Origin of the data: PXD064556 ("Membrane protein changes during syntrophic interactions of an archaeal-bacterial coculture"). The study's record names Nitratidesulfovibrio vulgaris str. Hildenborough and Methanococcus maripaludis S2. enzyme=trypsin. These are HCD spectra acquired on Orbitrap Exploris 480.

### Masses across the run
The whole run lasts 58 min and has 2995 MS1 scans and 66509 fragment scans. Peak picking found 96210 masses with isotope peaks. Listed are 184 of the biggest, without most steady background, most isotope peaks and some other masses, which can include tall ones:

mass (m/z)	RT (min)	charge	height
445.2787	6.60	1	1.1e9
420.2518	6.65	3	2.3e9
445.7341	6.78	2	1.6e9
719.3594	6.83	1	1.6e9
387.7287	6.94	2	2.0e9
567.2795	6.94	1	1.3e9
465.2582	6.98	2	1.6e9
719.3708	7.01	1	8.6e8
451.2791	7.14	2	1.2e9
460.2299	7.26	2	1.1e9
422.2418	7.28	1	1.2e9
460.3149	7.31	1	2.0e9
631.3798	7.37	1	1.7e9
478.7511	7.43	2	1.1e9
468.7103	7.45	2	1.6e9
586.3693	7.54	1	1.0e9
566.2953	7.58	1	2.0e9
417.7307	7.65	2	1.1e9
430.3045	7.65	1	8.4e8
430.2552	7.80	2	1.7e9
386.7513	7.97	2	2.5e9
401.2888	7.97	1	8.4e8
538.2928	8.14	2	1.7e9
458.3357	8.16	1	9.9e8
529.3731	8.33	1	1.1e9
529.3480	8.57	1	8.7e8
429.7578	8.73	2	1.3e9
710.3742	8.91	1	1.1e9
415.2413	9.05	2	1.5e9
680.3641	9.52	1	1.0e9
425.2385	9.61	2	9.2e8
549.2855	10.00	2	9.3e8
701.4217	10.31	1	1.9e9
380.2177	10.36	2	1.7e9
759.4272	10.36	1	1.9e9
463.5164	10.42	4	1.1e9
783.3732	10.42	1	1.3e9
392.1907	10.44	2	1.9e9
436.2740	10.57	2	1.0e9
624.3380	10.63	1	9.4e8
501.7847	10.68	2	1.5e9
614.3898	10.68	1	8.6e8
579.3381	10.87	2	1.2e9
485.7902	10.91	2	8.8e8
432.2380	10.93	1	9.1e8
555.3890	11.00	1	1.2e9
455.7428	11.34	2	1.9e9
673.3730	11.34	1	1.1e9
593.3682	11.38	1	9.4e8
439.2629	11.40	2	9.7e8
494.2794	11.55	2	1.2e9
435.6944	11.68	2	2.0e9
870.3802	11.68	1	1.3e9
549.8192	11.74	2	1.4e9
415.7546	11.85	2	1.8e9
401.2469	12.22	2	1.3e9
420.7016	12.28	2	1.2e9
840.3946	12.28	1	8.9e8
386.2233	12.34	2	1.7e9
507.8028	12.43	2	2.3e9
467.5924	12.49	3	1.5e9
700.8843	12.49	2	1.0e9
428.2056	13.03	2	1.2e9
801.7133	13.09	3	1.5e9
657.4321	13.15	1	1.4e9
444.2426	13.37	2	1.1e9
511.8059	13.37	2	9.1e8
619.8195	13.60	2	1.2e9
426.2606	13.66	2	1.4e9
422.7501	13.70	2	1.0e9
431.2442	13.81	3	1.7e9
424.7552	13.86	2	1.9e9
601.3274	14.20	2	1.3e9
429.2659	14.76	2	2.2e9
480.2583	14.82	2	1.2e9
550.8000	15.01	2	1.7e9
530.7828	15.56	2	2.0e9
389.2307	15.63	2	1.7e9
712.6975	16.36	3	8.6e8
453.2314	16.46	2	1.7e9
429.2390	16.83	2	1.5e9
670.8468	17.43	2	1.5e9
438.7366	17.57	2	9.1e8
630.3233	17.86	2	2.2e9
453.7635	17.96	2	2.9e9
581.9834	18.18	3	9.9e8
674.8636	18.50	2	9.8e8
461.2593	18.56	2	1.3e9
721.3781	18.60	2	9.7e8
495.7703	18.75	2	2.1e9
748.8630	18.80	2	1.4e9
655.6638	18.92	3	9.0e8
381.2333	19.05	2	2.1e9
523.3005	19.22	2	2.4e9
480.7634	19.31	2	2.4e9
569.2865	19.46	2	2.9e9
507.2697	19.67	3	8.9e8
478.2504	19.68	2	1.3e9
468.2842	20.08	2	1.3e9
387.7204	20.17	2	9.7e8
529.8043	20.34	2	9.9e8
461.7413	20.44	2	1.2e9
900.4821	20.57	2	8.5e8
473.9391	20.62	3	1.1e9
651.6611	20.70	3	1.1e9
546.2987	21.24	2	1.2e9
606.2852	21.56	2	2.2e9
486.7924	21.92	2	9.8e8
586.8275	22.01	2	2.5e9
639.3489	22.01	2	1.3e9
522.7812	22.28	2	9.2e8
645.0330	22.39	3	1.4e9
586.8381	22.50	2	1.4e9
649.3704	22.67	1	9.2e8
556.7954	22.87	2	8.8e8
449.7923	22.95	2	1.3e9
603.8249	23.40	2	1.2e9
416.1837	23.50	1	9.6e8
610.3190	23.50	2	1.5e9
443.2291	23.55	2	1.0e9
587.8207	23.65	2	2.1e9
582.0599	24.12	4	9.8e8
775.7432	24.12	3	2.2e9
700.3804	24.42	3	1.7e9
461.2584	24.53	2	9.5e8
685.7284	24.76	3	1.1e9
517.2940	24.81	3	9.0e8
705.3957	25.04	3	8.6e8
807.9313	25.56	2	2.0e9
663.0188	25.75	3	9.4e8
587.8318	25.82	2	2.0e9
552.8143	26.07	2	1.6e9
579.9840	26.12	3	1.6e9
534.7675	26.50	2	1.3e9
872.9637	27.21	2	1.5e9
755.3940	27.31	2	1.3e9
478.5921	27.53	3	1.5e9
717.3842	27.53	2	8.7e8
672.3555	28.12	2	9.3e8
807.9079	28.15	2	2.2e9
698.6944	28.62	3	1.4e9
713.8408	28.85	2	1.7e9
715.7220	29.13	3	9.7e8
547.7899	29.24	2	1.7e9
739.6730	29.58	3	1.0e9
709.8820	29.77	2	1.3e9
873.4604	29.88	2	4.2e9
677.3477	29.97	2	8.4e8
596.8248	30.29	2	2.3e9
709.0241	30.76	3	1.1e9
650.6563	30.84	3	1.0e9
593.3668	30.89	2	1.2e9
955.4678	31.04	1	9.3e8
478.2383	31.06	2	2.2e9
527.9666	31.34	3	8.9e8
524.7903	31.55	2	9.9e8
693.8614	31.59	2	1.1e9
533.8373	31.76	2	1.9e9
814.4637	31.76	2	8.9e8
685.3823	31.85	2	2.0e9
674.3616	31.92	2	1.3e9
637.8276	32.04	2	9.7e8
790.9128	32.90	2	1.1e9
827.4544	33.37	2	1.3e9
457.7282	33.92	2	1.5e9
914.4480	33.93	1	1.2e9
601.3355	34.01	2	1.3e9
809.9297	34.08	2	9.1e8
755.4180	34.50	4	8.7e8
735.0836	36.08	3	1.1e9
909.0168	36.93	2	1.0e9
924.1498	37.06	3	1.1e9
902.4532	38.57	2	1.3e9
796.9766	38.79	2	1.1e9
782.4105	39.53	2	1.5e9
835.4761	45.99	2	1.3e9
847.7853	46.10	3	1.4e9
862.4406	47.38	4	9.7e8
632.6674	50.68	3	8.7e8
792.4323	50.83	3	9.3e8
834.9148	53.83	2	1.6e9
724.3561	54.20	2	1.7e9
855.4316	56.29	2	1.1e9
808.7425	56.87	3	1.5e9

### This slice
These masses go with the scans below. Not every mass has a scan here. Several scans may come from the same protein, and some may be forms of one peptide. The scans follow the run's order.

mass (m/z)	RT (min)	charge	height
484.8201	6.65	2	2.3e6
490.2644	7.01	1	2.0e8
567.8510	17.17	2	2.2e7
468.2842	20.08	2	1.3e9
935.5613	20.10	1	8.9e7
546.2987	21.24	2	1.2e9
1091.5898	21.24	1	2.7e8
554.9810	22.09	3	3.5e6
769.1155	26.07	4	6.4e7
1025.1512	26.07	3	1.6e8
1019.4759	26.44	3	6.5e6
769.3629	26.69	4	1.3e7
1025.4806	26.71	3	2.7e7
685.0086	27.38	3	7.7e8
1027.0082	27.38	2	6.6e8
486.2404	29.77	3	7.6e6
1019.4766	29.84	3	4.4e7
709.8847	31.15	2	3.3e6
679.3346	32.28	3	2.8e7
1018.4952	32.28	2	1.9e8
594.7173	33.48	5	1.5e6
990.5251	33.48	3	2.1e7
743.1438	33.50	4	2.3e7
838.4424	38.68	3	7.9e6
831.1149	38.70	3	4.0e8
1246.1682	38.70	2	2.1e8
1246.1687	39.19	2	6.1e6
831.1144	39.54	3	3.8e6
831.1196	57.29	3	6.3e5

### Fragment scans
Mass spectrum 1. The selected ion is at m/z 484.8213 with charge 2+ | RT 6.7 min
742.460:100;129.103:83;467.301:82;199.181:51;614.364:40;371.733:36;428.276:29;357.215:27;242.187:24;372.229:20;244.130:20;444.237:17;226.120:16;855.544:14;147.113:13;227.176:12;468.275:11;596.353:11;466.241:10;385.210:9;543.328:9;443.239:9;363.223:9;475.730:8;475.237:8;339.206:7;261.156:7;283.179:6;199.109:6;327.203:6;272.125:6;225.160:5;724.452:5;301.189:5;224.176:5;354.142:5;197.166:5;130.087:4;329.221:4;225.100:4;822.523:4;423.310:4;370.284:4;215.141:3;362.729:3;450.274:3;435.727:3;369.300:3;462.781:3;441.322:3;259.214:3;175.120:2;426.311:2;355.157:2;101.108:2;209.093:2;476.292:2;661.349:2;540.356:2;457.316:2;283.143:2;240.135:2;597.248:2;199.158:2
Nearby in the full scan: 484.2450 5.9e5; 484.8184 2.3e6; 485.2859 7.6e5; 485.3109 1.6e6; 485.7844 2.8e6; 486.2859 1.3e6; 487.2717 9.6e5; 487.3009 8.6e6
Ion assignments:
147.113,y1 +K
543.328,y5
614.364,y6 +A
742.460,y7 +K
371.733,y7^2
855.544,y8 +I
428.276,y8^2
227.176,b2 +II
426.311,b4 +KA
540.356,b5 +N
822.523,b8 +PGK
129.103,y1-18
130.087,y1-17
363.223,y7-17^2
339.206,b7-17^2
199.181,a2
242.187,int. IK
283.143,int. ANP
283.179,int. PGK
101.108,Imm-K
ID: IIKANPGKK
How sure: 99%
Other candidates: none
Source protein: OmpA family protein (DVU_1422, Q72C62, Nitratidesulfovibrio vulgaris)

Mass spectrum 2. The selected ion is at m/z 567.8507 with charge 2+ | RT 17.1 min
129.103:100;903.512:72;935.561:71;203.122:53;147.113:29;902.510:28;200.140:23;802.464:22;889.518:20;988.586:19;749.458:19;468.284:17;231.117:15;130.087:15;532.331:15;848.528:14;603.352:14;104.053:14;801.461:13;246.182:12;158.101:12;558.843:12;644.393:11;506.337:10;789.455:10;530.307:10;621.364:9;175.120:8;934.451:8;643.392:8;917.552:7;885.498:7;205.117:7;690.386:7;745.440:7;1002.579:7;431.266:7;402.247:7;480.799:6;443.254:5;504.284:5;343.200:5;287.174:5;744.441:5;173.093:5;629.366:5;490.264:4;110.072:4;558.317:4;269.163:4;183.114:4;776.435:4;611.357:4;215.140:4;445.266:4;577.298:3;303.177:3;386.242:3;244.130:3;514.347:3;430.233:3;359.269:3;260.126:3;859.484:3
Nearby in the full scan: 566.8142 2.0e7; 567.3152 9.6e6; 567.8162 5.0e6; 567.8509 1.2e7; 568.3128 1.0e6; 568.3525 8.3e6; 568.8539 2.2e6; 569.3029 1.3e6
Ion assignments:
147.113,y1 +K
246.182,y2 +V
359.269,y3 +L
506.337,y4 +F
621.364,y5 +D
749.458,y6 +K
848.528,y7 +V
935.561,y8 +S
468.284,y8^2
532.331,y9^2 +K
200.140,b2 +AK
287.174,b3 +S
386.242,b4 +V
629.366,b6 +KD
776.435,b7 +F
889.518,b8 +L
445.266,b8^2
988.586,b9 +V
129.103,y1-18
130.087,y1-17
603.352,y5-18
917.552,y8-18
183.114,b2-17
269.163,b3-18
611.357,b6-18
558.843,precursor-18^2
244.130,int. KD
343.200,int. VKD
430.233,int. SVKD
504.284,int. KDFL
ID: AKSVKDFLVK
How sure: 99%
Other candidates: none
Source protein: OmpA family protein (DVU_1422, Q72C62, Nitratidesulfovibrio vulgaris)
Another precursor seems to contribute: MVTGTLQVQR [z=2] - y1 175.120, b2 231.117, y2 303.177, y3 402.247, y4 530.307, y5 643.392, y6 744.441, y7 801.461, y8 902.510

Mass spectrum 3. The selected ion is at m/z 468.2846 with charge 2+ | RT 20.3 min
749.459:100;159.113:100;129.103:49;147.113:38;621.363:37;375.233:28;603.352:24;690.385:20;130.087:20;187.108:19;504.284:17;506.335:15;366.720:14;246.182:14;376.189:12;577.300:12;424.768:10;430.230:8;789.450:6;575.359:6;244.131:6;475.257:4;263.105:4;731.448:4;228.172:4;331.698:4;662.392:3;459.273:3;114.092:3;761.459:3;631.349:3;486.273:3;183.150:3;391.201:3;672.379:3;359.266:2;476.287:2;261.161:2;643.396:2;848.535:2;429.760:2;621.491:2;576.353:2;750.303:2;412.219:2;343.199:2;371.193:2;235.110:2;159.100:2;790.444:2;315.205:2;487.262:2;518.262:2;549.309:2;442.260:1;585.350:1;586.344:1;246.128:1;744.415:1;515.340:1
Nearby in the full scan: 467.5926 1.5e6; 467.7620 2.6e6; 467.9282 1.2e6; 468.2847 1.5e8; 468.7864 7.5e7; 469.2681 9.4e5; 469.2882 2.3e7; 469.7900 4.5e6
Relative to scan 2, the neutral mass is about 199.13 Da lighter. Shared peaks include that scan's y1, y2, y3, y4, y5, y6 and y7. Moved by the same mass: that scan's b4 to 187.108 (b2 here), b6 to 430.230 (b4 here), b7 to 577.300 (b5 here), b8 to 690.385 (b6 here), b9 to 789.450 (b7 here).
Ion assignments:
147.113,y1 +K
246.182,y2 +V
359.266,y3 +L
506.335,y4 +F
621.363,y5 +D
749.459,y6 +K
375.233,y6^2
848.535,y7 +V
424.768,y7^2
187.108,b2 +SV
315.205,b3 +K
430.230,b4 +D
577.300,b5 +F
690.385,b6 +L
789.450,b7 +V
129.103,y1-18
130.087,y1-17
228.172,y2-18
603.352,y5-18
731.448,y6-18
366.720,y6-17^2
412.219,b4-18
672.379,b6-18
159.113,a2
549.309,a5
662.392,a6
761.459,a7
235.110,int. DF-28
244.131,int. KD
261.161,int. FL
263.105,int. DF
343.199,int. VKD
376.189,int. DFL
391.201,int. KDF
475.257,int. DFLV
504.284,int. KDFL
ID: SVKDFLVK
How sure: 99%
Other candidates: none
Source protein: OmpA family protein (DVU_1422, Q72C62, Nitratidesulfovibrio vulgaris)

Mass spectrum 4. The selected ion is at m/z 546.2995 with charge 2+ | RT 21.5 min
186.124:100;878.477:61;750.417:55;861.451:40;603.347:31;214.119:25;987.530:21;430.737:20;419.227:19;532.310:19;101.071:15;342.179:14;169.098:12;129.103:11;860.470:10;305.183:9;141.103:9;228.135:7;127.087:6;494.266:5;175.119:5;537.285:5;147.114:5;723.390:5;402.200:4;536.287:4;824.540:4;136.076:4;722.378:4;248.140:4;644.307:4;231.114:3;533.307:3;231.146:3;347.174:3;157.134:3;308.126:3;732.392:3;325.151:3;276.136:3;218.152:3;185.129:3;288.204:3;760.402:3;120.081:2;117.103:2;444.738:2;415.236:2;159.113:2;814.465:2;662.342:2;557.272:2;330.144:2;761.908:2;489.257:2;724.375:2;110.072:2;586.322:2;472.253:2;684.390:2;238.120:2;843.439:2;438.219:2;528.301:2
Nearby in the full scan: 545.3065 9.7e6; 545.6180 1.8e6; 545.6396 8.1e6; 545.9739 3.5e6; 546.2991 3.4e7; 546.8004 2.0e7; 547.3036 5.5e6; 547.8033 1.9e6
Ion assignments:
147.114,y1 +K
218.152,y2 +A
305.183,y3 +S
419.227,y4 +N
532.310,y5 +L
603.347,y6 +A
750.417,y7 +F
878.477,y8 +Q
214.119,b2 +NV
342.179,b3 +Q
129.103,y1-18
402.200,y4-17
586.322,y6-17
860.470,y8-18
861.451,y8-17
430.737,y8-18^2
325.151,b3-17
186.124,a2
157.134,int. AL-28
185.129,int. AL
228.135,int. VQ
248.140,int. QF-28
276.136,int. QF
347.174,int. QFA
101.071,Imm-Q
120.081,Imm-F
ID: NVQFALNSAK
How sure: 99%
Other candidates: none
Source protein: OmpA family protein (DVU_1422, Q72C62, Nitratidesulfovibrio vulgaris)

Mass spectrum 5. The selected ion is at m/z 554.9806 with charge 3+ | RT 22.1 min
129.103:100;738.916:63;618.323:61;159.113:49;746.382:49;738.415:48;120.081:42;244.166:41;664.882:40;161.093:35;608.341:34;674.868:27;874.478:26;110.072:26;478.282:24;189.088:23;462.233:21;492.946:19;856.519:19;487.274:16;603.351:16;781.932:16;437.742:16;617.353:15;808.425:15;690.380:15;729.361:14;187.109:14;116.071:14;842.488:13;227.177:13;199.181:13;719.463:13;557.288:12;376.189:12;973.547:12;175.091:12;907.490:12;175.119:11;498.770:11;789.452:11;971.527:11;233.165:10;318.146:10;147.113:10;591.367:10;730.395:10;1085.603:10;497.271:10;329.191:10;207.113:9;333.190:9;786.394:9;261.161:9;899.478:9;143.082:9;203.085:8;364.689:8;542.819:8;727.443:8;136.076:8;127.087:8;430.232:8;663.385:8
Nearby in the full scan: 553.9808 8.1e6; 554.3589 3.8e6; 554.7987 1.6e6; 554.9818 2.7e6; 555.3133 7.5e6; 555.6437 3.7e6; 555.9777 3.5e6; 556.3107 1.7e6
Relative to scan 3, this peptide measures about 727.37 Da heavier. Recurring here: scan 3's b2, b4, b6 and b7. Moved by the same mass, divided by the ion's charge: scan 3's y1 to 874.478 (y8 here), y2 to 973.547 (y9 here), y6^2 to 738.916 (y13^2 here).
Ion assignments:
175.119,y1 +R
333.190,y3 +AS
462.233,y4 +E
618.323,y6 +GV
746.382,y7 +Q
874.478,y8 +K
437.742,y8^2
973.547,y9 +V
487.274,y9^2
617.353,y11^2 +FL
674.868,y12^2 +D
738.916,y13^2 +K
492.946,y13^3
187.109,b2 +SV
430.232,b4 +KD
690.380,b6 +FL
789.452,b7 +V
729.361,y7-17
364.689,y7-18^2
730.395,y13-17^2
1085.603,b10-17
542.819,b10-18^2
159.113,a2
233.165,int. FL-28
261.161,int. FL
376.189,int. DFL
120.081,Imm-F
ID: SVKDFLVKQGVEASR
How sure: 99%
Other candidates: none
Source protein: OmpA family protein (DVU_1422, Q72C62, Nitratidesulfovibrio vulgaris)

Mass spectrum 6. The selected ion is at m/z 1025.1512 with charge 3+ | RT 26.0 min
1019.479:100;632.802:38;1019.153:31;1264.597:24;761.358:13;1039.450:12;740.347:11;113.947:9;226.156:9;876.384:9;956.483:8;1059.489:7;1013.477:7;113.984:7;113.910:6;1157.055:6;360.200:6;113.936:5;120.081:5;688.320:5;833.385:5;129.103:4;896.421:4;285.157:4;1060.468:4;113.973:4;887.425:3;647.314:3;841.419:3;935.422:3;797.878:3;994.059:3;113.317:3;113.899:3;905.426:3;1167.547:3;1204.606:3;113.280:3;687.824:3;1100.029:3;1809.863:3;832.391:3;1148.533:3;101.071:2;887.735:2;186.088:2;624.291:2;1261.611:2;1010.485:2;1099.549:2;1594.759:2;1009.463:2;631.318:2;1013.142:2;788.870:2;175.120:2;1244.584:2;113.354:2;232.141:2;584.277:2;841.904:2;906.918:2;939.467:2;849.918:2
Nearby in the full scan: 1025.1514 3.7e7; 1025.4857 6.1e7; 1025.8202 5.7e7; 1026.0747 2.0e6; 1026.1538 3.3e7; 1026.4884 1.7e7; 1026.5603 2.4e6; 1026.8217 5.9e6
Ion assignments:
175.120,y1 +R
232.141,y2 +G
360.200,y3 +Q
647.314,y6 +GTE
761.358,y7 +N
876.384,y8 +D
1039.450,y9 +Y
1167.547,y10 +K
584.277,y10^2
1264.597,y11 +P
632.802,y11^2
740.347,y13^2 +SQ
833.385,y15^2 +GE
906.918,y16^2 +F
935.422,y17^2 +G
1059.489,y19^2 +TF
186.088,b2 +QG
285.157,b3 +V
956.483,b9
1204.606,b11 +TF
1261.611,b12 +G
631.318,b12^2
1594.759,b15 +FGE
797.878,b15^2
1809.863,b17 +SQ
905.426,b17^2
1157.055,b21^2
624.291,y11-17^2
687.824,y12-18^2
688.320,y12-17^2
939.467,b9-17
1244.584,b12-17
788.870,b15-18^2
832.391,b16-18^2
896.421,b17-18^2
1148.533,b21-17^2
101.071,a1
1019.153,precursor-18^3
1019.479,precursor-17^3
226.156,int. PK
120.081,Imm-F
ID: QGVEASRLDTFGFGESQPKYDNGTEQGR
How sure: 99%
Other candidates: none
Source protein: OmpA family protein (DVU_1422, Q72C62, Nitratidesulfovibrio vulgaris)

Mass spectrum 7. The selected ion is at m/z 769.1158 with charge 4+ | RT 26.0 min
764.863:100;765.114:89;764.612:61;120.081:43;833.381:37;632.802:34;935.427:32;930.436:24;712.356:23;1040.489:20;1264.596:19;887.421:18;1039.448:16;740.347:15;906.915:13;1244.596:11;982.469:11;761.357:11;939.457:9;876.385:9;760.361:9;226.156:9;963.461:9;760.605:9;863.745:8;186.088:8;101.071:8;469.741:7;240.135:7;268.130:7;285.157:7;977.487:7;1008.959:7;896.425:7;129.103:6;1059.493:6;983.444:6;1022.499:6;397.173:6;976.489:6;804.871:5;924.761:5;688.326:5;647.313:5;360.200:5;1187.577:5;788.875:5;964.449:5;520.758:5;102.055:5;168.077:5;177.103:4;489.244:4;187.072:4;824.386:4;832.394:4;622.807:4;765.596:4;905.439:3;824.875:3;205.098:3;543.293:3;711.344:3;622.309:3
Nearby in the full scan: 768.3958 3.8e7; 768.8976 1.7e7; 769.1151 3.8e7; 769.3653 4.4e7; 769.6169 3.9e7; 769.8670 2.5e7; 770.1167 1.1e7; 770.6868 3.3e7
The same neutral mass as scan 6, at another charge and at about the same time. The peaks in common include that scan's y9, y11, y11^2, y13^2, y15^2, y16^2, y17^2 and y19^2.
Ion assignments:
360.200,y3 +QGR
489.244,y4 +E
647.313,y6 +GT
761.357,y7 +N
876.385,y8 +D
1039.448,y9 +Y
1264.596,y11 +PK
632.802,y11^2
740.347,y13^2 +SQ
804.871,y14^2 +E
833.381,y15^2 +G
906.915,y16^2 +F
935.427,y17^2 +G
1008.959,y18^2 +F
1059.493,y19^2 +T
863.745,y23^3
887.421,y24^3 +A
930.436,y25^3 +E
963.461,y26^3 +V
982.469,y27^3 +G
186.088,b2 +QG
285.157,b3 +V
688.326,y12-17^2
824.875,y15-17^2
168.077,b2-18
268.130,b3-17
397.173,b4-17
711.344,b7-17
939.457,b9-17
469.741,b9-18^2
520.758,b10-17^2
1187.577,b11-17
1244.596,b12-17
622.309,b12-18^2
622.807,b12-17^2
788.875,b15-18^2
832.394,b16-18^2
896.425,b17-18^2
101.071,a1
764.612,precursor-18^4
764.863,precursor-17^4
177.103,int. FG-28
187.072,int. GE
205.098,int. FG
226.156,int. PK
102.055,Imm-E
120.081,Imm-F
765.114,precursor-17^4 isotope
ID: QGVEASRLDTFGFGESQPKYDNGTEQGR
How sure: 99%
Other candidates: none
Source protein: OmpA family protein (DVU_1422, Q72C62, Nitratidesulfovibrio vulgaris)

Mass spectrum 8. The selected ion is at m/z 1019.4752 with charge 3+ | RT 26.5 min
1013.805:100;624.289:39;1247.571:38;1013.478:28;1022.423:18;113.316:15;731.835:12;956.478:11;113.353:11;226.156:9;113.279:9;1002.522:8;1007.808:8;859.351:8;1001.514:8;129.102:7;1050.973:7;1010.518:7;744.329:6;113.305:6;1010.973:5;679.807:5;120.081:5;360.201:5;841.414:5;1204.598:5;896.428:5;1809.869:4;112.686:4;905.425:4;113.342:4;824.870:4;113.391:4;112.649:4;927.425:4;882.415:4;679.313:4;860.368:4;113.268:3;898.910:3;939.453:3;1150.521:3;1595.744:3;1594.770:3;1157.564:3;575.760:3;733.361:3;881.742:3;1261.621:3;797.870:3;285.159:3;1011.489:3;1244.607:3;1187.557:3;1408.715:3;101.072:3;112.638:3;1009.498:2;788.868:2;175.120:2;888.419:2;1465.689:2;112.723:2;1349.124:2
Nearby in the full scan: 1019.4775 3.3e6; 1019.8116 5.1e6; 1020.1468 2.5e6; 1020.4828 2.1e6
Relative to scan 6, this peptide measures about 17.03 Da lighter. Shared peaks include scan 6's b11, b12, b15, b15^2, b17, b17^2, y1 and y3. Moved by the same mass, divided by the ion's charge: that scan's y7 to 744.329, y8 to 859.351, y9 to 1022.423, y10 to 1150.521, y10^2 to 575.760.
Ion assignments:
175.120,y1 +R
360.201,y3 +QG
744.329,y7
859.351,y8 +D
1022.423,y9 +Y
1150.521,y10 +K
575.760,y10^2
1247.571,y11 +P
624.289,y11^2
731.835,y13^2 +SQ
824.870,y15^2 +GE
1050.973,y19^2
285.159,b3 +QGV
956.478,b9
1204.598,b11 +TF
1261.621,b12 +G
1465.689,b14 +FG
733.361,b14^2
1594.770,b15 +E
797.870,b15^2
1809.869,b17 +SQ
905.425,b17^2
1349.124,b25^2
679.313,y12-18^2
679.807,y12-17^2
939.453,b9-17
1187.557,b11-17
1244.607,b12-17
788.868,b15-18^2
896.428,b17-18^2
1009.498,b19-17^2
101.072,a1
1013.478,precursor-18^3
1013.805,precursor-17^3
226.156,int. PK
120.081,Imm-F
ID: QGVEASRLDTFGFGESQPKYDN(-17.03)GTEQGR
How sure: 70%
Other candidates: none
Source protein: OmpA family protein (DVU_1422, Q72C62, Nitratidesulfovibrio vulgaris), if the peptide is right

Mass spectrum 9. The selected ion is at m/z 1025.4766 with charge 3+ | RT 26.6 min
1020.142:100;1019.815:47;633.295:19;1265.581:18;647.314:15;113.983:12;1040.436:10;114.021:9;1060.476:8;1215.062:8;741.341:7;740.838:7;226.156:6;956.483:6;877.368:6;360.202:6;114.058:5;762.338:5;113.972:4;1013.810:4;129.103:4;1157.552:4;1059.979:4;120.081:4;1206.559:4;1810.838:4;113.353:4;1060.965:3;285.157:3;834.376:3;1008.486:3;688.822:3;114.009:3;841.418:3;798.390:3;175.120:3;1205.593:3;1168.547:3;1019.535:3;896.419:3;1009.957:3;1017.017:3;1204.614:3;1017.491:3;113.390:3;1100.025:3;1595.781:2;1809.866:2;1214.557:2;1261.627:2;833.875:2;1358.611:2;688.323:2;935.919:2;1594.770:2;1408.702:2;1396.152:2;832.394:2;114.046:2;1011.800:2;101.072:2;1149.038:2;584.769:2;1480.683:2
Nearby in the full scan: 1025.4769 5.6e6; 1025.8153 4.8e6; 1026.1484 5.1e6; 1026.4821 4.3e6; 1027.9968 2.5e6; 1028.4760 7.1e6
Relative to scan 7, this peptide measures about 0.97 Da heavier. Shared peaks include scan 7's b3, y3 and y6. Shifted by that mass, divided by the ion's charge: scan 7's y7 to 762.338, y8 to 877.368, y9 to 1040.436, y11 to 1265.581, y11^2 to 633.295.
Ion assignments:
175.120,y1 +R
360.202,y3 +QG
647.314,y6 +GTE
762.338,y7 +N(+0.98)
877.368,y8 +D
1040.436,y9 +Y
1168.547,y10 +K
584.769,y10^2
1265.581,y11 +P
633.295,y11^2
1480.683,y13 +SQ
740.838,y13^2
833.875,y15^2 +GE
935.919,y17^2 +GF
1059.979,y19^2 +TF
285.157,b3 +QGV
956.483,b9
1204.614,b11 +TF
1261.627,b12 +G
1408.702,b13 +F
1594.770,b15 +GE
1809.866,b17 +SQ
1214.557,b22^2
688.323,y12-18^2
688.822,y12-17^2
832.394,b16-18^2
896.419,b17-18^2
101.072,a1
1019.815,precursor-17^3
226.156,int. PK
120.081,Imm-F
741.341,y13^2 isotope
834.376,y15^2 isotope
1020.142,precursor-17^3 isotope
1060.476,y19^2 isotope
1595.781,b15 isotope
ID: QGVEASRLDTFGFGESQPKYDN(+0.98)GTEQGR
How sure: 99%
Other candidates: none
Source protein: OmpA family protein (DVU_1422, Q72C62, Nitratidesulfovibrio vulgaris)

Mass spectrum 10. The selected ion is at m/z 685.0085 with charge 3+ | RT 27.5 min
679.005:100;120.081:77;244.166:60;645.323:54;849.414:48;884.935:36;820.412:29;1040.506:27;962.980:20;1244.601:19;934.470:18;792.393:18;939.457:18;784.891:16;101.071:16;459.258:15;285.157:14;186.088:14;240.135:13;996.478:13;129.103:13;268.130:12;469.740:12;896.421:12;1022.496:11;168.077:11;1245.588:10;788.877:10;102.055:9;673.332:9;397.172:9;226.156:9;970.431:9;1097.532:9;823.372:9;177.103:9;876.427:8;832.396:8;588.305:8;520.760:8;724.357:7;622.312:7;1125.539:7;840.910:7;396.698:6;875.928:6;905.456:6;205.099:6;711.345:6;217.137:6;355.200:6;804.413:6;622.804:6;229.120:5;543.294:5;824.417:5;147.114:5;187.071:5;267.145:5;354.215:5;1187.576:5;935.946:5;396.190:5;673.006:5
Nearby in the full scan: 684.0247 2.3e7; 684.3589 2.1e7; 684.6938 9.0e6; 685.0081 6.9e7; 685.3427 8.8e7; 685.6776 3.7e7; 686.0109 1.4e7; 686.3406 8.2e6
Relative to scan 6, the neutral mass is about 1020.43 Da lighter. The peaks in common include scan 6's b2 and b3. Moved by the same mass, divided by the ion's charge: that scan's y10 to 147.114 (y1 here), y11 to 244.166 (y2 here), y16^2 to 396.698 (y7^2 here).
Ion assignments:
147.114,y1 +K
244.166,y2 +P
459.258,y4 +SQ
588.305,y5 +E
645.323,y6 +G
792.393,y7 +F
396.698,y7^2
849.414,y8 +G
996.478,y9 +F
1097.532,y10 +T
784.891,y14^2
820.412,y15^2 +A
884.935,y16^2 +E
934.470,y17^2 +V
962.980,y18^2 +G
186.088,b2 +QG
285.157,b3 +V
129.103,y1-18
226.156,y2-18
354.215,y3-18
355.200,y3-17
832.396,y8-17
875.928,y16-18^2
876.427,y16-17^2
168.077,b2-18
267.145,b3-18
268.130,b3-17
396.190,b4-18
397.172,b4-17
711.345,b7-17
939.457,b9-17
469.740,b9-18^2
1040.506,b10-17
520.760,b10-17^2
1187.576,b11-17
1244.601,b12-17
622.312,b12-18^2
622.804,b12-17^2
724.357,b14-18^2
788.877,b15-18^2
896.421,b17-18^2
101.071,a1
679.005,precursor-18^3
177.103,int. FG-28
187.071,int. GE
205.099,int. FG
229.120,int. VE
102.055,Imm-E
120.081,Imm-F
ID: QGVEASRLDTFGFGESQPK
How sure: 99%
Other candidates: none
Source protein: OmpA family protein (DVU_1422, Q72C62, Nitratidesulfovibrio vulgaris)

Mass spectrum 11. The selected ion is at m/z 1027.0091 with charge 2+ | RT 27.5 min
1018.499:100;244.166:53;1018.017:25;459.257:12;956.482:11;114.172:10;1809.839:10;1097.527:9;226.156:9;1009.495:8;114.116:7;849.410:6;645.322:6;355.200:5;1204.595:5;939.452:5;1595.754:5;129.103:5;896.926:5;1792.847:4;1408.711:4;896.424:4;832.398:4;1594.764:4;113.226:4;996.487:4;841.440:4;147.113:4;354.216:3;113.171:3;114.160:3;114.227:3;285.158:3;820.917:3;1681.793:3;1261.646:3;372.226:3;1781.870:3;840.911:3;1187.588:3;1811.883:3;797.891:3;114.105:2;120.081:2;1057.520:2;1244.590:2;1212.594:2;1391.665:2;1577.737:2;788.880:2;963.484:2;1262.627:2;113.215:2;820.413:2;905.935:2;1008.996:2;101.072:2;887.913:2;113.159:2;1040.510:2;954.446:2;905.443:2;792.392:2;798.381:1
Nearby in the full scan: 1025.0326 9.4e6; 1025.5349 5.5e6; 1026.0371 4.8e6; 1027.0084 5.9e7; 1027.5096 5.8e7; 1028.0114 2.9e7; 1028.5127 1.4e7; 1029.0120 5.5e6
The same neutral mass as scan 10, in a different charge state and at about the same time. The peaks in common include scan 10's y2, y4, y6, y7, y8, y9, y10 and y15^2.
Ion assignments:
147.113,y1 +K
244.166,y2 +P
372.226,y3 +Q
459.257,y4 +S
645.322,y6 +GE
792.392,y7 +F
849.410,y8 +G
996.487,y9 +F
1097.527,y10 +T
820.413,y15^2
285.158,b3 +QGV
841.440,b8
956.482,b9 +D
1057.520,b10 +T
1204.595,b11 +F
1408.711,b13 +GF
1594.764,b15 +GE
797.891,b15^2
1681.793,b16 +S
1809.839,b17 +Q
129.103,y1-18
226.156,y2-18
354.216,y3-18
355.200,y3-17
832.398,y8-17
954.446,y18-17^2
939.452,b9-17
1040.510,b10-17
1187.588,b11-17
1244.590,b12-17
1391.665,b13-17
1577.737,b15-17
788.880,b15-18^2
1792.847,b17-17
896.424,b17-18^2
896.926,b17-17^2
101.072,a1
1018.017,precursor-18^2
1018.499,precursor-17^2
120.081,Imm-F
820.917,y15^2 isotope
1595.754,b15 isotope
ID: QGVEASRLDTFGFGESQPK
How sure: 99%
Other candidates: none
Source protein: OmpA family protein (DVU_1422, Q72C62, Nitratidesulfovibrio vulgaris)

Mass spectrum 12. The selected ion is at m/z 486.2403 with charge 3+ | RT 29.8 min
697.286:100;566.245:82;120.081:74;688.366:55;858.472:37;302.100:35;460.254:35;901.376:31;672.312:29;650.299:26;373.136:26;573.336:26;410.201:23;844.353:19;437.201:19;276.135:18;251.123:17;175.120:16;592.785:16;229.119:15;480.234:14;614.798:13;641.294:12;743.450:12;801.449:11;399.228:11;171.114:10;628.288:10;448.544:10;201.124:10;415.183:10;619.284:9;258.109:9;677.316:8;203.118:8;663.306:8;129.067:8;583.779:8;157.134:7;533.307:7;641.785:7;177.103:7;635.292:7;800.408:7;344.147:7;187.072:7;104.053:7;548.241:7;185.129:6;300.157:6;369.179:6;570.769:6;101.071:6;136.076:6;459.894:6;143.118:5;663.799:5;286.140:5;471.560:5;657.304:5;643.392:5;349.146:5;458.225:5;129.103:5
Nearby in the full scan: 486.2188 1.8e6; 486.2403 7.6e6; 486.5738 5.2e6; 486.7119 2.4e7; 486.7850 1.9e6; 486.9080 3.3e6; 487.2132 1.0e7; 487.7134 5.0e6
Ion assignments:
175.120,y1 +R
614.798,y12^2
410.201,y12^3
672.312,y13^2 +D
448.544,y13^3
229.119,b2 +LD
300.157,b3 +A
458.225,b5 +SA
570.769,y11-17^2
663.306,y13-18^2
663.799,y13-17^2
369.179,b4-18
201.124,a2
480.234,precursor-18^3
ID: LDASATSILTEAAR with a calcium ion in place of two protons (+37.947 Da); the site is not settled
How sure: 40%
Other candidates: none
Source protein: OmpA family protein (DVU_1422, Q72C62, Nitratidesulfovibrio vulgaris), if the peptide is right

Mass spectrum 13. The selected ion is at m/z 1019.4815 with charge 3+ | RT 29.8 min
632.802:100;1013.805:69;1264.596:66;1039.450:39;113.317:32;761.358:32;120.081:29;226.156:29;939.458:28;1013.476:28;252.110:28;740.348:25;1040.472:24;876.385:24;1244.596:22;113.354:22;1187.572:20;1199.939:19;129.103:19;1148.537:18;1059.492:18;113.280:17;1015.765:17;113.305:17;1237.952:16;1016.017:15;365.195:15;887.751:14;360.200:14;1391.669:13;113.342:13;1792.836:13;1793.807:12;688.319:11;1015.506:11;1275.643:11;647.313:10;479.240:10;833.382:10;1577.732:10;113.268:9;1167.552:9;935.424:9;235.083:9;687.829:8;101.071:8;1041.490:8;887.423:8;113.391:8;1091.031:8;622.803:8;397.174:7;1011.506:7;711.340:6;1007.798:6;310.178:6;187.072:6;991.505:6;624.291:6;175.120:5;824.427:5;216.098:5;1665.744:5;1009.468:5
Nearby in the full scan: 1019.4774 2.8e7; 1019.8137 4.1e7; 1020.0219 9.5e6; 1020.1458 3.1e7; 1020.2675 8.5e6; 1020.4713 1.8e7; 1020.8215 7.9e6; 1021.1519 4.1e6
Relative to scan 6, this peptide measures about 17.01 Da lighter. Shared peaks include that scan's y9, y10, y11, y11^2, y13^2, y15^2, y17^2 and y19^2. Moved by the same mass, divided by the ion's charge: that scan's b9 to 939.458, b11 to 1187.572, b12 to 1244.596, b12^2 to 622.803, b15 to 1577.732.
Ion assignments:
175.120,y1 +R
360.200,y3 +QG
647.313,y6 +GTE
761.358,y7 +N
876.385,y8 +D
1039.450,y9 +Y
1167.552,y10 +K
1264.596,y11 +P
632.802,y11^2
740.348,y13^2 +SQ
1665.744,y15 +GE
833.382,y15^2
935.424,y17^2 +GF
1059.492,y19^2 +TF
397.174,b4
711.340,b7 +ASR
824.427,b8 +L
939.458,b9 +D
1187.572,b11 +TF
1244.596,b12 +G
622.803,b12^2
1391.669,b13 +F
1577.732,b15 +GE
1792.836,b17 +SQ
1091.031,b20^2 +PKY
1148.537,b21^2 +D
624.291,y11-17^2
688.319,y12-17^2
687.829,b13-17^2
1013.476,precursor-18^3
1013.805,precursor-17^3
187.072,int. GE
216.098,int. SQ
226.156,int. PK
101.071,Imm-Q
120.081,Imm-F
ID: (-17.03)-QGVEASRLDTFGFGESQPKYDNGTEQGR
How sure: 99%
Other candidates: none
Source protein: OmpA family protein (DVU_1422, Q72C62, Nitratidesulfovibrio vulgaris)

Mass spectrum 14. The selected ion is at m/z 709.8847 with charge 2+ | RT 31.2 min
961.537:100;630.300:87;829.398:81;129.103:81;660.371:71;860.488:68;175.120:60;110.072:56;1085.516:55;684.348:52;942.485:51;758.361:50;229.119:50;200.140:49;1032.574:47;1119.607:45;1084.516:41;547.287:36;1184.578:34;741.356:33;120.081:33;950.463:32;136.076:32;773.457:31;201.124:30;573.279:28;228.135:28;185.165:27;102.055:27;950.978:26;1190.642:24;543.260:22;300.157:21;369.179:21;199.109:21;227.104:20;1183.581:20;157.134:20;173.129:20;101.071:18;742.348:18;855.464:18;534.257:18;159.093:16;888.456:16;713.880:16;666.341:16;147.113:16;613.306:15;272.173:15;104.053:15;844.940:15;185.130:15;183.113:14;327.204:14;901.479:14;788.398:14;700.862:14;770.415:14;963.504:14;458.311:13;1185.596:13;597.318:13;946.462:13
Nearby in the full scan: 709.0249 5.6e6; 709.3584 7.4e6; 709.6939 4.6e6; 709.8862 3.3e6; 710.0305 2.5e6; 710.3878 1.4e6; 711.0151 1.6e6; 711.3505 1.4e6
Ion assignments:
175.120,y1 +R
547.287,y5
660.371,y6 +L
773.457,y7 +I
860.488,y8 +S
961.537,y9 +T
1032.574,y10 +A
1119.607,y11 +S
1190.642,y12 +A
229.119,b2 +LD
300.157,b3 +A
369.179,b4-18
201.124,a2
102.055,Imm-E
ID: LDASATSILTEAAR
How sure: 99%
Other candidates: none
Source protein: OmpA family protein (DVU_1422, Q72C62, Nitratidesulfovibrio vulgaris)
Another precursor seems to contribute: GGLHTFAPSSEVIAQGPWDR [z=3] - b3 228.135, y4 573.279, y5 630.300, b7 684.348, y6 758.361, y7 829.398, y8 942.485, b11 1084.516, b12 1183.581

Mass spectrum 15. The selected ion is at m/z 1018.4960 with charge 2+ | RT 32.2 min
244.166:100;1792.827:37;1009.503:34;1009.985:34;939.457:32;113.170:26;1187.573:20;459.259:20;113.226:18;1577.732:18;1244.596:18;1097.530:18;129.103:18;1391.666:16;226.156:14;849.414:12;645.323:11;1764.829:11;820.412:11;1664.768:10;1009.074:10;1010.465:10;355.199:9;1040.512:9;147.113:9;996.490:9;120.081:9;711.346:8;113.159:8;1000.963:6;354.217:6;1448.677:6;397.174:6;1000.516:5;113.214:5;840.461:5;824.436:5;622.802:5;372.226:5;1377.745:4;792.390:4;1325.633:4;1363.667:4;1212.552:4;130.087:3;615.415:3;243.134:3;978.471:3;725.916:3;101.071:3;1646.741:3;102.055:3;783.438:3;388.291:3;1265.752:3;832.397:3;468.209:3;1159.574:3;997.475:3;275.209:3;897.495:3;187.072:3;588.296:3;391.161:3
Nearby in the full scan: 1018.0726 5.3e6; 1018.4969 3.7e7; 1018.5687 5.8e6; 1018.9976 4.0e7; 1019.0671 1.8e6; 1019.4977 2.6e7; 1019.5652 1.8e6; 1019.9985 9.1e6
Relative to scan 11, the neutral mass is about 17.03 Da lighter. Shared peaks include scan 11's y3, y4, y6, y7, y8, y9, y10 and y15^2. Moved by the same mass: that scan's b9 to 939.457, b10 to 1040.512, b11 to 1187.573, b13 to 1391.666, b15 to 1577.732.
Ion assignments:
147.113,y1 +K
244.166,y2 +P
372.226,y3 +Q
459.259,y4 +S
588.296,y5 +E
645.323,y6 +G
792.390,y7 +F
849.414,y8 +G
996.490,y9 +F
1097.530,y10 +T
1212.552,y11 +D
1325.633,y12 +L
820.412,y15^2 +ASR
397.174,b4
468.209,b5 +A
711.346,b7 +SR
824.436,b8 +L
939.457,b9 +D
1040.512,b10 +T
1187.573,b11 +F
1244.596,b12 +G
622.802,b12^2
1391.666,b13 +F
1448.677,b14 +G
1577.732,b15 +E
1664.768,b16 +S
1792.827,b17 +Q
129.103,y1-18
130.087,y1-17
226.156,y2-18
354.217,y3-18
355.199,y3-17
832.397,y8-17
978.471,y9-18
1646.741,b16-18
1159.574,a11
1363.667,a13
1764.829,a17
1009.985,precursor-17^2
187.072,int. GE
391.161,int. GFGE
101.071,Imm-Q
102.055,Imm-E
120.081,Imm-F
ID: (-17.03)-QGVEASRLDTFGFGESQPK
How sure: 99%
Other candidates: none
Source protein: OmpA family protein (DVU_1422, Q72C62, Nitratidesulfovibrio vulgaris)

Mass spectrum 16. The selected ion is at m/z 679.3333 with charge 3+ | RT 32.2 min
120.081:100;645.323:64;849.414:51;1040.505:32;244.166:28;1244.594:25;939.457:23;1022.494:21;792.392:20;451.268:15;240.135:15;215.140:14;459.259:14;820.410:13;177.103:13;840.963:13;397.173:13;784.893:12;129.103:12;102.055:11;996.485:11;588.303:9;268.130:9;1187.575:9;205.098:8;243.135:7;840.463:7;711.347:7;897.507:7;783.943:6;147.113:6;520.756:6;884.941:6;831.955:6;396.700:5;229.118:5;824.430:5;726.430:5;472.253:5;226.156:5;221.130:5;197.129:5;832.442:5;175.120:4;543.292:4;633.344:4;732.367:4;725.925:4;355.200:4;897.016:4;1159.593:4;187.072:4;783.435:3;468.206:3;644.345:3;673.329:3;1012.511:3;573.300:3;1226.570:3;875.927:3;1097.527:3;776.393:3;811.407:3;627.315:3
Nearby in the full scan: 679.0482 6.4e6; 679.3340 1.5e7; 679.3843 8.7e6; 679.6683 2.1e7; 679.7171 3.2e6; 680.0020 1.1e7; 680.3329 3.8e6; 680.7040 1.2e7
The same neutral mass as scan 15, at another charge and at about the same time. The peaks in common include scan 15's y4, y5, y6, y7, y8, y9, y10 and y15^2.
Ion assignments:
147.113,y1 +K
244.166,y2 +P
459.259,y4 +SQ
588.303,y5 +E
645.323,y6 +G
792.392,y7 +F
396.700,y7^2
849.414,y8 +G
996.485,y9 +F
1097.527,y10 +T
784.893,y14^2
820.410,y15^2 +A
884.941,y16^2 +E
268.130,b3 +(-17.03)-QGV
397.173,b4 +E
468.206,b5 +A
711.347,b7 +SR
824.430,b8 +L
939.457,b9 +D
1040.505,b10 +T
520.756,b10^2
1187.575,b11 +F
1244.594,b12 +G
129.103,y1-18
226.156,y2-18
355.200,y3-17
221.130,y4-18^2
627.315,y6-18
732.367,y13-18^2
811.407,y15-18^2
875.927,y16-18^2
1022.494,b10-18
240.135,a3
1012.511,a10
673.329,precursor-18^3
177.103,int. FG-28
187.072,int. GE
205.098,int. FG
229.118,int. VE
472.253,int. SRLD
102.055,Imm-E
120.081,Imm-F
ID: (-17.03)-QGVEASRLDTFGFGESQPK
How sure: 99%
Other candidates: none
Source protein: OmpA family protein (DVU_1422, Q72C62, Nitratidesulfovibrio vulgaris)

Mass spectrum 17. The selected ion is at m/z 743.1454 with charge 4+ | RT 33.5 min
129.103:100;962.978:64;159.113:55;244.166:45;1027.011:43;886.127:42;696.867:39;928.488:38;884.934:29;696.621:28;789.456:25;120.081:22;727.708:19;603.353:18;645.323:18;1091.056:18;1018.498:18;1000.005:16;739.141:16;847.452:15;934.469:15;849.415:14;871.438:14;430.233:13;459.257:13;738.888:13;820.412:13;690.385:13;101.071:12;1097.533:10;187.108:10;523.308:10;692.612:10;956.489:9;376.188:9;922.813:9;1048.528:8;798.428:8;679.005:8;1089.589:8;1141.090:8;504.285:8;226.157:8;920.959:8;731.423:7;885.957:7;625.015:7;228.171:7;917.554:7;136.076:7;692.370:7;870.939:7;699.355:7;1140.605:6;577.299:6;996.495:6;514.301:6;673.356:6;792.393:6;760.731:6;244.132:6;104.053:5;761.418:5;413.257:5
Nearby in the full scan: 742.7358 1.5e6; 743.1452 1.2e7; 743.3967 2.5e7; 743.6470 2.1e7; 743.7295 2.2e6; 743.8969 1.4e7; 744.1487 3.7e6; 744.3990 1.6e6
Compared with scan 10, the neutral mass is about 916.55 Da heavier. Shared peaks include that scan's y6, y7, y8, y10, y15^2, y16^2, y17^2 and y18^2.
Ion assignments:
244.166,y2 +PK
459.257,y4 +SQ
645.323,y6 +GE
792.393,y7 +F
849.415,y8 +G
1097.533,y10 +TF
820.412,y15^2
884.934,y16^2 +E
934.469,y17^2 +V
962.978,y18^2 +G
1027.011,y19^2 +Q
1091.056,y20^2 +K
727.708,y20^3
760.731,y21^3 +V
798.428,y22^3 +L
847.452,y23^3 +F
928.488,y25^3 +KD
696.621,y25^4
187.108,b2 +SV
430.233,b4 +KD
577.299,b5 +F
690.385,b6 +L
789.456,b7 +V
917.554,b8 +K
523.308,b9^2 +Q
625.015,b17^3
1089.589,b20^2 +TFG
129.103,y1-18
226.157,y2-18
1018.498,y19-17^2
673.356,b6-17
514.301,b9-18^2
159.113,a2
738.888,precursor-17^4
228.171,int. VK
244.132,int. KD
376.188,int. DFL
504.285,int. KDFL
101.071,Imm-Q
120.081,Imm-F
696.867,y25^4 isotope
739.141,precursor-17^4 isotope
ID: SVKDFLVKQGVEASRLDTFGFGESQPK
How sure: 99%
Other candidates: none
Source protein: OmpA family protein (DVU_1422, Q72C62, Nitratidesulfovibrio vulgaris)

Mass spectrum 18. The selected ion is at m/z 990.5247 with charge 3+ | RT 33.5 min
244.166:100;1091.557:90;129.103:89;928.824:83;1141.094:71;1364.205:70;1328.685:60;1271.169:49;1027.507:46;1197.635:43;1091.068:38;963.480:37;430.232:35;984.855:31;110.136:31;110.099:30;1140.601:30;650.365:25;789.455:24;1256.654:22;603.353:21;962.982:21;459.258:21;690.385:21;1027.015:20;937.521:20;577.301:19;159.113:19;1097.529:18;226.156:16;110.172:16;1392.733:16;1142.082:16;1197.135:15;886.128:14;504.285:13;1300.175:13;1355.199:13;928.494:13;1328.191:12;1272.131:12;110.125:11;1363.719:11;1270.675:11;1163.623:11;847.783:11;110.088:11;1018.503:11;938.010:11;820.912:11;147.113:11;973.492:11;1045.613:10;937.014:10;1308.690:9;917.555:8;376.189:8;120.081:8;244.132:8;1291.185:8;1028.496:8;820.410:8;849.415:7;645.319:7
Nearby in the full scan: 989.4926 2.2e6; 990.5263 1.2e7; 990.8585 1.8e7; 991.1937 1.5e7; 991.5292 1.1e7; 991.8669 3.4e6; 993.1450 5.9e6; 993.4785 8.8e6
The same neutral mass as scan 17, at another charge and at about the same time. Recurring here: scan 17's y4, y6, y8, y10, y15^2, y18^2, y19^2 and y20^2.
Ion assignments:
147.113,y1 +K
244.166,y2 +P
459.258,y4 +SQ
645.319,y6 +GE
849.415,y8 +GF
1097.529,y10 +TF
820.410,y15^2
962.982,y18^2 +GVE
1027.015,y19^2 +Q
1091.068,y20^2 +K
1140.601,y21^2 +V
1197.135,y22^2 +L
1270.675,y23^2 +F
1328.191,y24^2 +D
430.232,b4
577.301,b5 +F
690.385,b6 +L
789.455,b7 +V
917.555,b8 +K
1045.613,b9 +Q
937.014,b17^2
1363.719,b25^2
129.103,y1-18
226.156,y2-18
1018.503,y19-17^2
928.494,b17-17^2
1355.199,b25-17^2
159.113,a2
984.855,precursor-17^3
376.189,int. DFL
504.285,int. KDFL
120.081,Imm-F
820.912,y15^2 isotope
937.521,b17^2 isotope
963.480,y18^2 isotope
1027.507,y19^2 isotope
1141.094,y21^2 isotope
ID: SVKDFLVKQGVEASRLDTFGFGESQPK
How sure: 99%
Other candidates: none
Source protein: OmpA family protein (DVU_1422, Q72C62, Nitratidesulfovibrio vulgaris)

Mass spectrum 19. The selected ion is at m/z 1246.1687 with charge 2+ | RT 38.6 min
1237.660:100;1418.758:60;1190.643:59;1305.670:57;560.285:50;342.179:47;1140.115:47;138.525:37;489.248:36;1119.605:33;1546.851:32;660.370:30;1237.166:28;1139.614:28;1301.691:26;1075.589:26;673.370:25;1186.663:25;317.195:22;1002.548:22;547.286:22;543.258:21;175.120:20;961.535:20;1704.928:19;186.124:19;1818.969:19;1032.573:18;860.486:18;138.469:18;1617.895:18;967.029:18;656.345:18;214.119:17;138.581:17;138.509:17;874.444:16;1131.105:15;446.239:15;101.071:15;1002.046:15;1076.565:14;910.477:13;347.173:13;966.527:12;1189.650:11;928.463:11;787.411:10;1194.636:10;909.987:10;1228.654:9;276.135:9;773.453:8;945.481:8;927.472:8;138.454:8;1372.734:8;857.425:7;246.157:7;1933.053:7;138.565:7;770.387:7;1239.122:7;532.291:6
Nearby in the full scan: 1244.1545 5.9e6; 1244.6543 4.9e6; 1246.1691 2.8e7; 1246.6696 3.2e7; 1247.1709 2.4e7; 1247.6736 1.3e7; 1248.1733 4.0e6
Compared with scan 14, this peptide measures about 1072.57 Da heavier. Recurring here: that scan's y5, y6, y7, y8, y9, y10, y11 and y12. Shifted by that mass: scan 14's b2 to 1301.691 (b12 here), b3 to 1372.734 (b13 here).
Ion assignments:
175.120,y1 +R
246.157,y2 +A
317.195,y3 +A
446.239,y4 +E
547.286,y5 +T
660.370,y6 +L
773.453,y7 +I
860.486,y8 +S
961.535,y9 +T
1032.573,y10 +A
1119.605,y11 +S
1190.643,y12 +A
1305.670,y13 +D
1418.758,y14 +L
1546.851,y15 +K
1617.895,y16 +A
1704.928,y17 +S
1818.969,y18 +N
909.987,y18^2
966.527,y19^2 +L
1002.046,y20^2 +A
1075.589,y21^2 +F
1139.614,y22^2 +Q
214.119,b2 +NV
342.179,b3 +Q
489.248,b4 +F
560.285,b5 +A
673.370,b6 +L
787.411,b7 +N
874.444,b8 +S
945.481,b9 +A
1186.663,b11 +KL
1301.691,b12 +D
1372.734,b13 +A
1131.105,y22-17^2
543.258,b5-17
656.345,b6-17
770.387,b7-17
857.425,b8-17
927.472,b9-18
928.463,b9-17
186.124,a2
532.291,a5
1237.166,precursor-18^2
1237.660,precursor-17^2
276.135,int. QF
347.173,int. QFA
101.071,Imm-Q
967.029,y19^2 isotope
1002.548,y20^2 isotope
1140.115,y22^2 isotope
ID: NVQFALNSAKLDASATSILTEAAR
How sure: 99%
Other candidates: none
Source protein: OmpA family protein (DVU_1422, Q72C62, Nitratidesulfovibrio vulgaris)

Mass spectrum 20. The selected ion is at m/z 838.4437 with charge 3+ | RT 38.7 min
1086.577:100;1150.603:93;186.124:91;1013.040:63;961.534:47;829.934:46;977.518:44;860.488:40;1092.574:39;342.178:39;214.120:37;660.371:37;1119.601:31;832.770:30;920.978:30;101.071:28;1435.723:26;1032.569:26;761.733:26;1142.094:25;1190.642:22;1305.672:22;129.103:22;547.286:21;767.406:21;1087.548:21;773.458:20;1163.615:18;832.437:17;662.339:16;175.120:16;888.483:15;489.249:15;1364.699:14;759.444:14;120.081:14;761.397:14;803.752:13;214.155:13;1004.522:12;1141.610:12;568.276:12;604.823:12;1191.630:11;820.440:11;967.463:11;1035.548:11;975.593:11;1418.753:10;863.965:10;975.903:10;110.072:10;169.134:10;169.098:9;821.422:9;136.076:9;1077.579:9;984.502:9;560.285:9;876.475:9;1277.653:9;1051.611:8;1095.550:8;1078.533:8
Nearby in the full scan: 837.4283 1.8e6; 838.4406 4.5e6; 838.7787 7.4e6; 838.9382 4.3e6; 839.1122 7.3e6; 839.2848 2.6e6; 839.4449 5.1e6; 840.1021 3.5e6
Ion assignments: no ion series assigned
ID: no reliable match

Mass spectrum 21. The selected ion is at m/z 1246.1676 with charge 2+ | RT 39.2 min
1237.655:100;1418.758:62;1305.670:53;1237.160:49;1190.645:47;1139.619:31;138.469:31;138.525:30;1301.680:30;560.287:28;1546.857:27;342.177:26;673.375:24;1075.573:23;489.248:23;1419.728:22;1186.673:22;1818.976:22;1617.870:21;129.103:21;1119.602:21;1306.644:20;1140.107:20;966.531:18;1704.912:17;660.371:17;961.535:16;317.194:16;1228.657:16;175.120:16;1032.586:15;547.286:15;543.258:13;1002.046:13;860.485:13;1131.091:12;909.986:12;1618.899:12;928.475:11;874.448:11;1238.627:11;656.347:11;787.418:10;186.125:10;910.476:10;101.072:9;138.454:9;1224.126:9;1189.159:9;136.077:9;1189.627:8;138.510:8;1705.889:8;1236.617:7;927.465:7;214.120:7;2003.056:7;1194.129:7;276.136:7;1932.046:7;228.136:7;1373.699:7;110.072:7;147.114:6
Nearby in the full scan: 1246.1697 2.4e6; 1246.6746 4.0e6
Same precursor as scan 19. Shared peaks include that scan's y16, y17, y18, y18^2, y19^2, y20^2, y21^2 and y22^2.
Ion assignments:
175.120,y1 +R
317.194,y3 +AA
547.286,y5 +TE
660.371,y6 +L
860.485,y8 +SI
961.535,y9 +T
1032.586,y10 +A
1119.602,y11 +S
1190.645,y12 +A
1305.670,y13 +D
1418.758,y14 +L
1546.857,y15 +K
1617.870,y16 +A
1704.912,y17 +S
1818.976,y18 +N
909.986,y18^2
1932.046,y19 +L
966.531,y19^2
2003.056,y20 +A
1002.046,y20^2
1075.573,y21^2 +F
1139.619,y22^2 +Q
1189.159,y23^2 +V
214.120,b2 +NV
342.177,b3 +Q
489.248,b4 +F
560.287,b5 +A
673.375,b6 +L
787.418,b7 +N
874.448,b8 +S
1186.673,b11 +AKL
1301.680,b12 +D
1131.091,y22-17^2
543.258,b5-17
656.347,b6-17
927.465,b9-18
928.475,b9-17
186.125,a2
1237.160,precursor-18^2
1237.655,precursor-17^2
228.136,int. VQ
276.136,int. QF
101.072,Imm-Q
ID: NVQFALNSAKLDASATSILTEAAR
How sure: 99%
Other candidates: none
Source protein: OmpA family protein (DVU_1422, Q72C62, Nitratidesulfovibrio vulgaris)

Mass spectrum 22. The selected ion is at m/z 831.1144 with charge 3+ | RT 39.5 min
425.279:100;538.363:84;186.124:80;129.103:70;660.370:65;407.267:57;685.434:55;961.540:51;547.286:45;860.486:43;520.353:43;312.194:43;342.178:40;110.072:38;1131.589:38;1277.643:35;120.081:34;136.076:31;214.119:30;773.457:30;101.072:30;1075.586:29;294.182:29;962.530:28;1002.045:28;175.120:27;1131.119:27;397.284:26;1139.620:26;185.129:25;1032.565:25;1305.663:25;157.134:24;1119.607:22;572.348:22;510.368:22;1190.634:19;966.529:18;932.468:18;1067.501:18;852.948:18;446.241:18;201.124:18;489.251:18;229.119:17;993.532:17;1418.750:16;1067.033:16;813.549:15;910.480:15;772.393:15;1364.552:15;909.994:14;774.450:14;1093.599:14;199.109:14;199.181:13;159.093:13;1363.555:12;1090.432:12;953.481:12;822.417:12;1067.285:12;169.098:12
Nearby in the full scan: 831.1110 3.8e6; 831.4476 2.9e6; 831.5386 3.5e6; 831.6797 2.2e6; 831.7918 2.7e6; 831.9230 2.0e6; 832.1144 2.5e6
The same neutral mass as scan 21, at another charge and at about the same time. Recurring here: scan 21's y12, y13, y14, y18^2, y19^2, y20^2, y21^2 and y22^2.
Ion assignments:
175.120,y1 +R
446.241,y4 +EAA
547.286,y5 +T
660.370,y6 +L
773.457,y7 +I
860.486,y8 +S
961.540,y9 +T
1032.565,y10 +A
1119.607,y11 +S
1190.634,y12 +A
1305.663,y13 +D
1418.750,y14 +L
852.948,y17^2 +SAK
909.994,y18^2 +N
966.529,y19^2 +L
1002.045,y20^2 +A
1075.586,y21^2 +F
1139.620,y22^2 +Q
214.119,b2 +NV
342.178,b3 +Q
489.251,b4 +F
993.532,y20-17^2
186.124,a2
101.072,Imm-Q
120.081,Imm-F
ID: NVQFALNSAKLDASATSILTEAAR
How sure: 99%
Other candidates: none
Source protein: OmpA family protein (DVU_1422, Q72C62, Nitratidesulfovibrio vulgaris)

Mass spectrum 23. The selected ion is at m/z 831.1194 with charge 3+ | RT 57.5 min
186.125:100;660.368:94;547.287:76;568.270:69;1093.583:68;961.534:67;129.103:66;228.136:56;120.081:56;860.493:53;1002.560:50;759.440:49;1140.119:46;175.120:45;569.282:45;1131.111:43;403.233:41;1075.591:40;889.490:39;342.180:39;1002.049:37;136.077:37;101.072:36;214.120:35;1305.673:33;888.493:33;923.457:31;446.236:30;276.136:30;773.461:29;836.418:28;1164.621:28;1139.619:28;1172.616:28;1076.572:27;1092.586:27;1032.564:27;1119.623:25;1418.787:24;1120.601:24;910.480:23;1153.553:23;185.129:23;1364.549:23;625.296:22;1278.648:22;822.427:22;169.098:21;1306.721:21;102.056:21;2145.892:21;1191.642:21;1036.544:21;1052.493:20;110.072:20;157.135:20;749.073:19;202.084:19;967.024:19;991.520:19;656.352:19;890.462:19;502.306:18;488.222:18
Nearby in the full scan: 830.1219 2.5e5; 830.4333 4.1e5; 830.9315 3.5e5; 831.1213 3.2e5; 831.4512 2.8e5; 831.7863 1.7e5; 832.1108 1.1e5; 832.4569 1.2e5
Same neutral mass as scan 19, at another charge, but 19 min later. Recurring here: scan 19's y8, y9, y10, y11, y13, y20^2, y21^2 and y22^2.
Ion assignments:
175.120,y1 +R
446.236,y4 +EAA
547.287,y5 +T
660.368,y6 +L
773.461,y7 +I
860.493,y8 +S
961.534,y9 +T
1032.564,y10 +A
1119.623,y11 +S
1305.673,y13 +DA
1002.049,y20^2
1075.591,y21^2 +F
1139.619,y22^2 +Q
214.120,b2 +NV
342.180,b3 +Q
1172.616,y12-18
1131.111,y22-17^2
656.352,b6-17
186.125,a2
101.072,Imm-Q
102.056,Imm-E
120.081,Imm-F
1140.119,y22^2 isotope
ID: NVQFALNSAKLDASATSILTEAAR
How sure: 99%
Other candidates: none
Source protein: OmpA family protein (DVU_1422, Q72C62, Nitratidesulfovibrio vulgaris)

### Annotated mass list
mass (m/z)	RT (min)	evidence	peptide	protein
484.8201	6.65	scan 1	IIKANPGKK	OmpA family protein (Q72C62)
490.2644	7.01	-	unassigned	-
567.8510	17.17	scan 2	AKSVKDFLVK	OmpA family protein (Q72C62)
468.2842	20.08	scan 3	SVKDFLVK	OmpA family protein (Q72C62)
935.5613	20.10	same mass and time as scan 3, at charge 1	SVKDFLVK	OmpA family protein (Q72C62)
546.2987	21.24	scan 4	NVQFALNSAK	OmpA family protein (Q72C62)
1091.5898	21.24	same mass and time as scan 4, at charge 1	NVQFALNSAK	OmpA family protein (Q72C62)
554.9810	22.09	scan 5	SVKDFLVKQGVEASR	OmpA family protein (Q72C62)
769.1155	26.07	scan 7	QGVEASRLDTFGFGESQPKYDNGTEQGR	OmpA family protein (Q72C62)
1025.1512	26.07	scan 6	QGVEASRLDTFGFGESQPKYDNGTEQGR	OmpA family protein (Q72C62)
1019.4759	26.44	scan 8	QGVEASRLDTFGFGESQPKYDN(-17.03)GTEQGR (uncertain)	OmpA family protein (Q72C62), if the peptide is right
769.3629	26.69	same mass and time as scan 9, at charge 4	QGVEASRLDTFGFGESQPKYDN(+0.98)GTEQGR	OmpA family protein (Q72C62)
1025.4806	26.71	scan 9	QGVEASRLDTFGFGESQPKYDN(+0.98)GTEQGR	OmpA family protein (Q72C62)
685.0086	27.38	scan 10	QGVEASRLDTFGFGESQPK	OmpA family protein (Q72C62)
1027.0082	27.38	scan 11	QGVEASRLDTFGFGESQPK	OmpA family protein (Q72C62)
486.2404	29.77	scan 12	LDASATSILTEAAR plus a calcium ion in place of two protons (+37.947 Da), site not determined (only a guess)	OmpA family protein (Q72C62), if the peptide is right
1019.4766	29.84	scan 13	(-17.03)-QGVEASRLDTFGFGESQPKYDNGTEQGR	OmpA family protein (Q72C62)
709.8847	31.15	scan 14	LDASATSILTEAAR	OmpA family protein (Q72C62)
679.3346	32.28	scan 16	(-17.03)-QGVEASRLDTFGFGESQPK	OmpA family protein (Q72C62)
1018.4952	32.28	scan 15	(-17.03)-QGVEASRLDTFGFGESQPK	OmpA family protein (Q72C62)
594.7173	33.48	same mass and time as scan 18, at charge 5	SVKDFLVKQGVEASRLDTFGFGESQPK	OmpA family protein (Q72C62)
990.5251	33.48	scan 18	SVKDFLVKQGVEASRLDTFGFGESQPK	OmpA family protein (Q72C62)
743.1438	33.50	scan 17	SVKDFLVKQGVEASRLDTFGFGESQPK	OmpA family protein (Q72C62)
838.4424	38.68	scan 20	unassigned	-
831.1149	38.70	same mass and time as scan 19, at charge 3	NVQFALNSAKLDASATSILTEAAR	OmpA family protein (Q72C62)
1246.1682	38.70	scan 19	NVQFALNSAKLDASATSILTEAAR	OmpA family protein (Q72C62)
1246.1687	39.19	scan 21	NVQFALNSAKLDASATSILTEAAR	OmpA family protein (Q72C62)
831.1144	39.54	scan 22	NVQFALNSAKLDASATSILTEAAR	OmpA family protein (Q72C62)
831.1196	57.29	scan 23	NVQFALNSAKLDASATSILTEAAR	OmpA family protein (Q72C62)

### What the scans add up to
- Scans 1, 2, 3, 4, 5, 6, 7, 9, 10, 11, 13, 14, 15, 16, 17, 18, 19, 21, 22 and 23: 10 peptides of OmpA family protein (DVU_1422, Q72C62, Nitratidesulfovibrio vulgaris). These scans cover residues 253-285 and 309-346 of its 357 residues. Scans 8 and 12 may belong here too.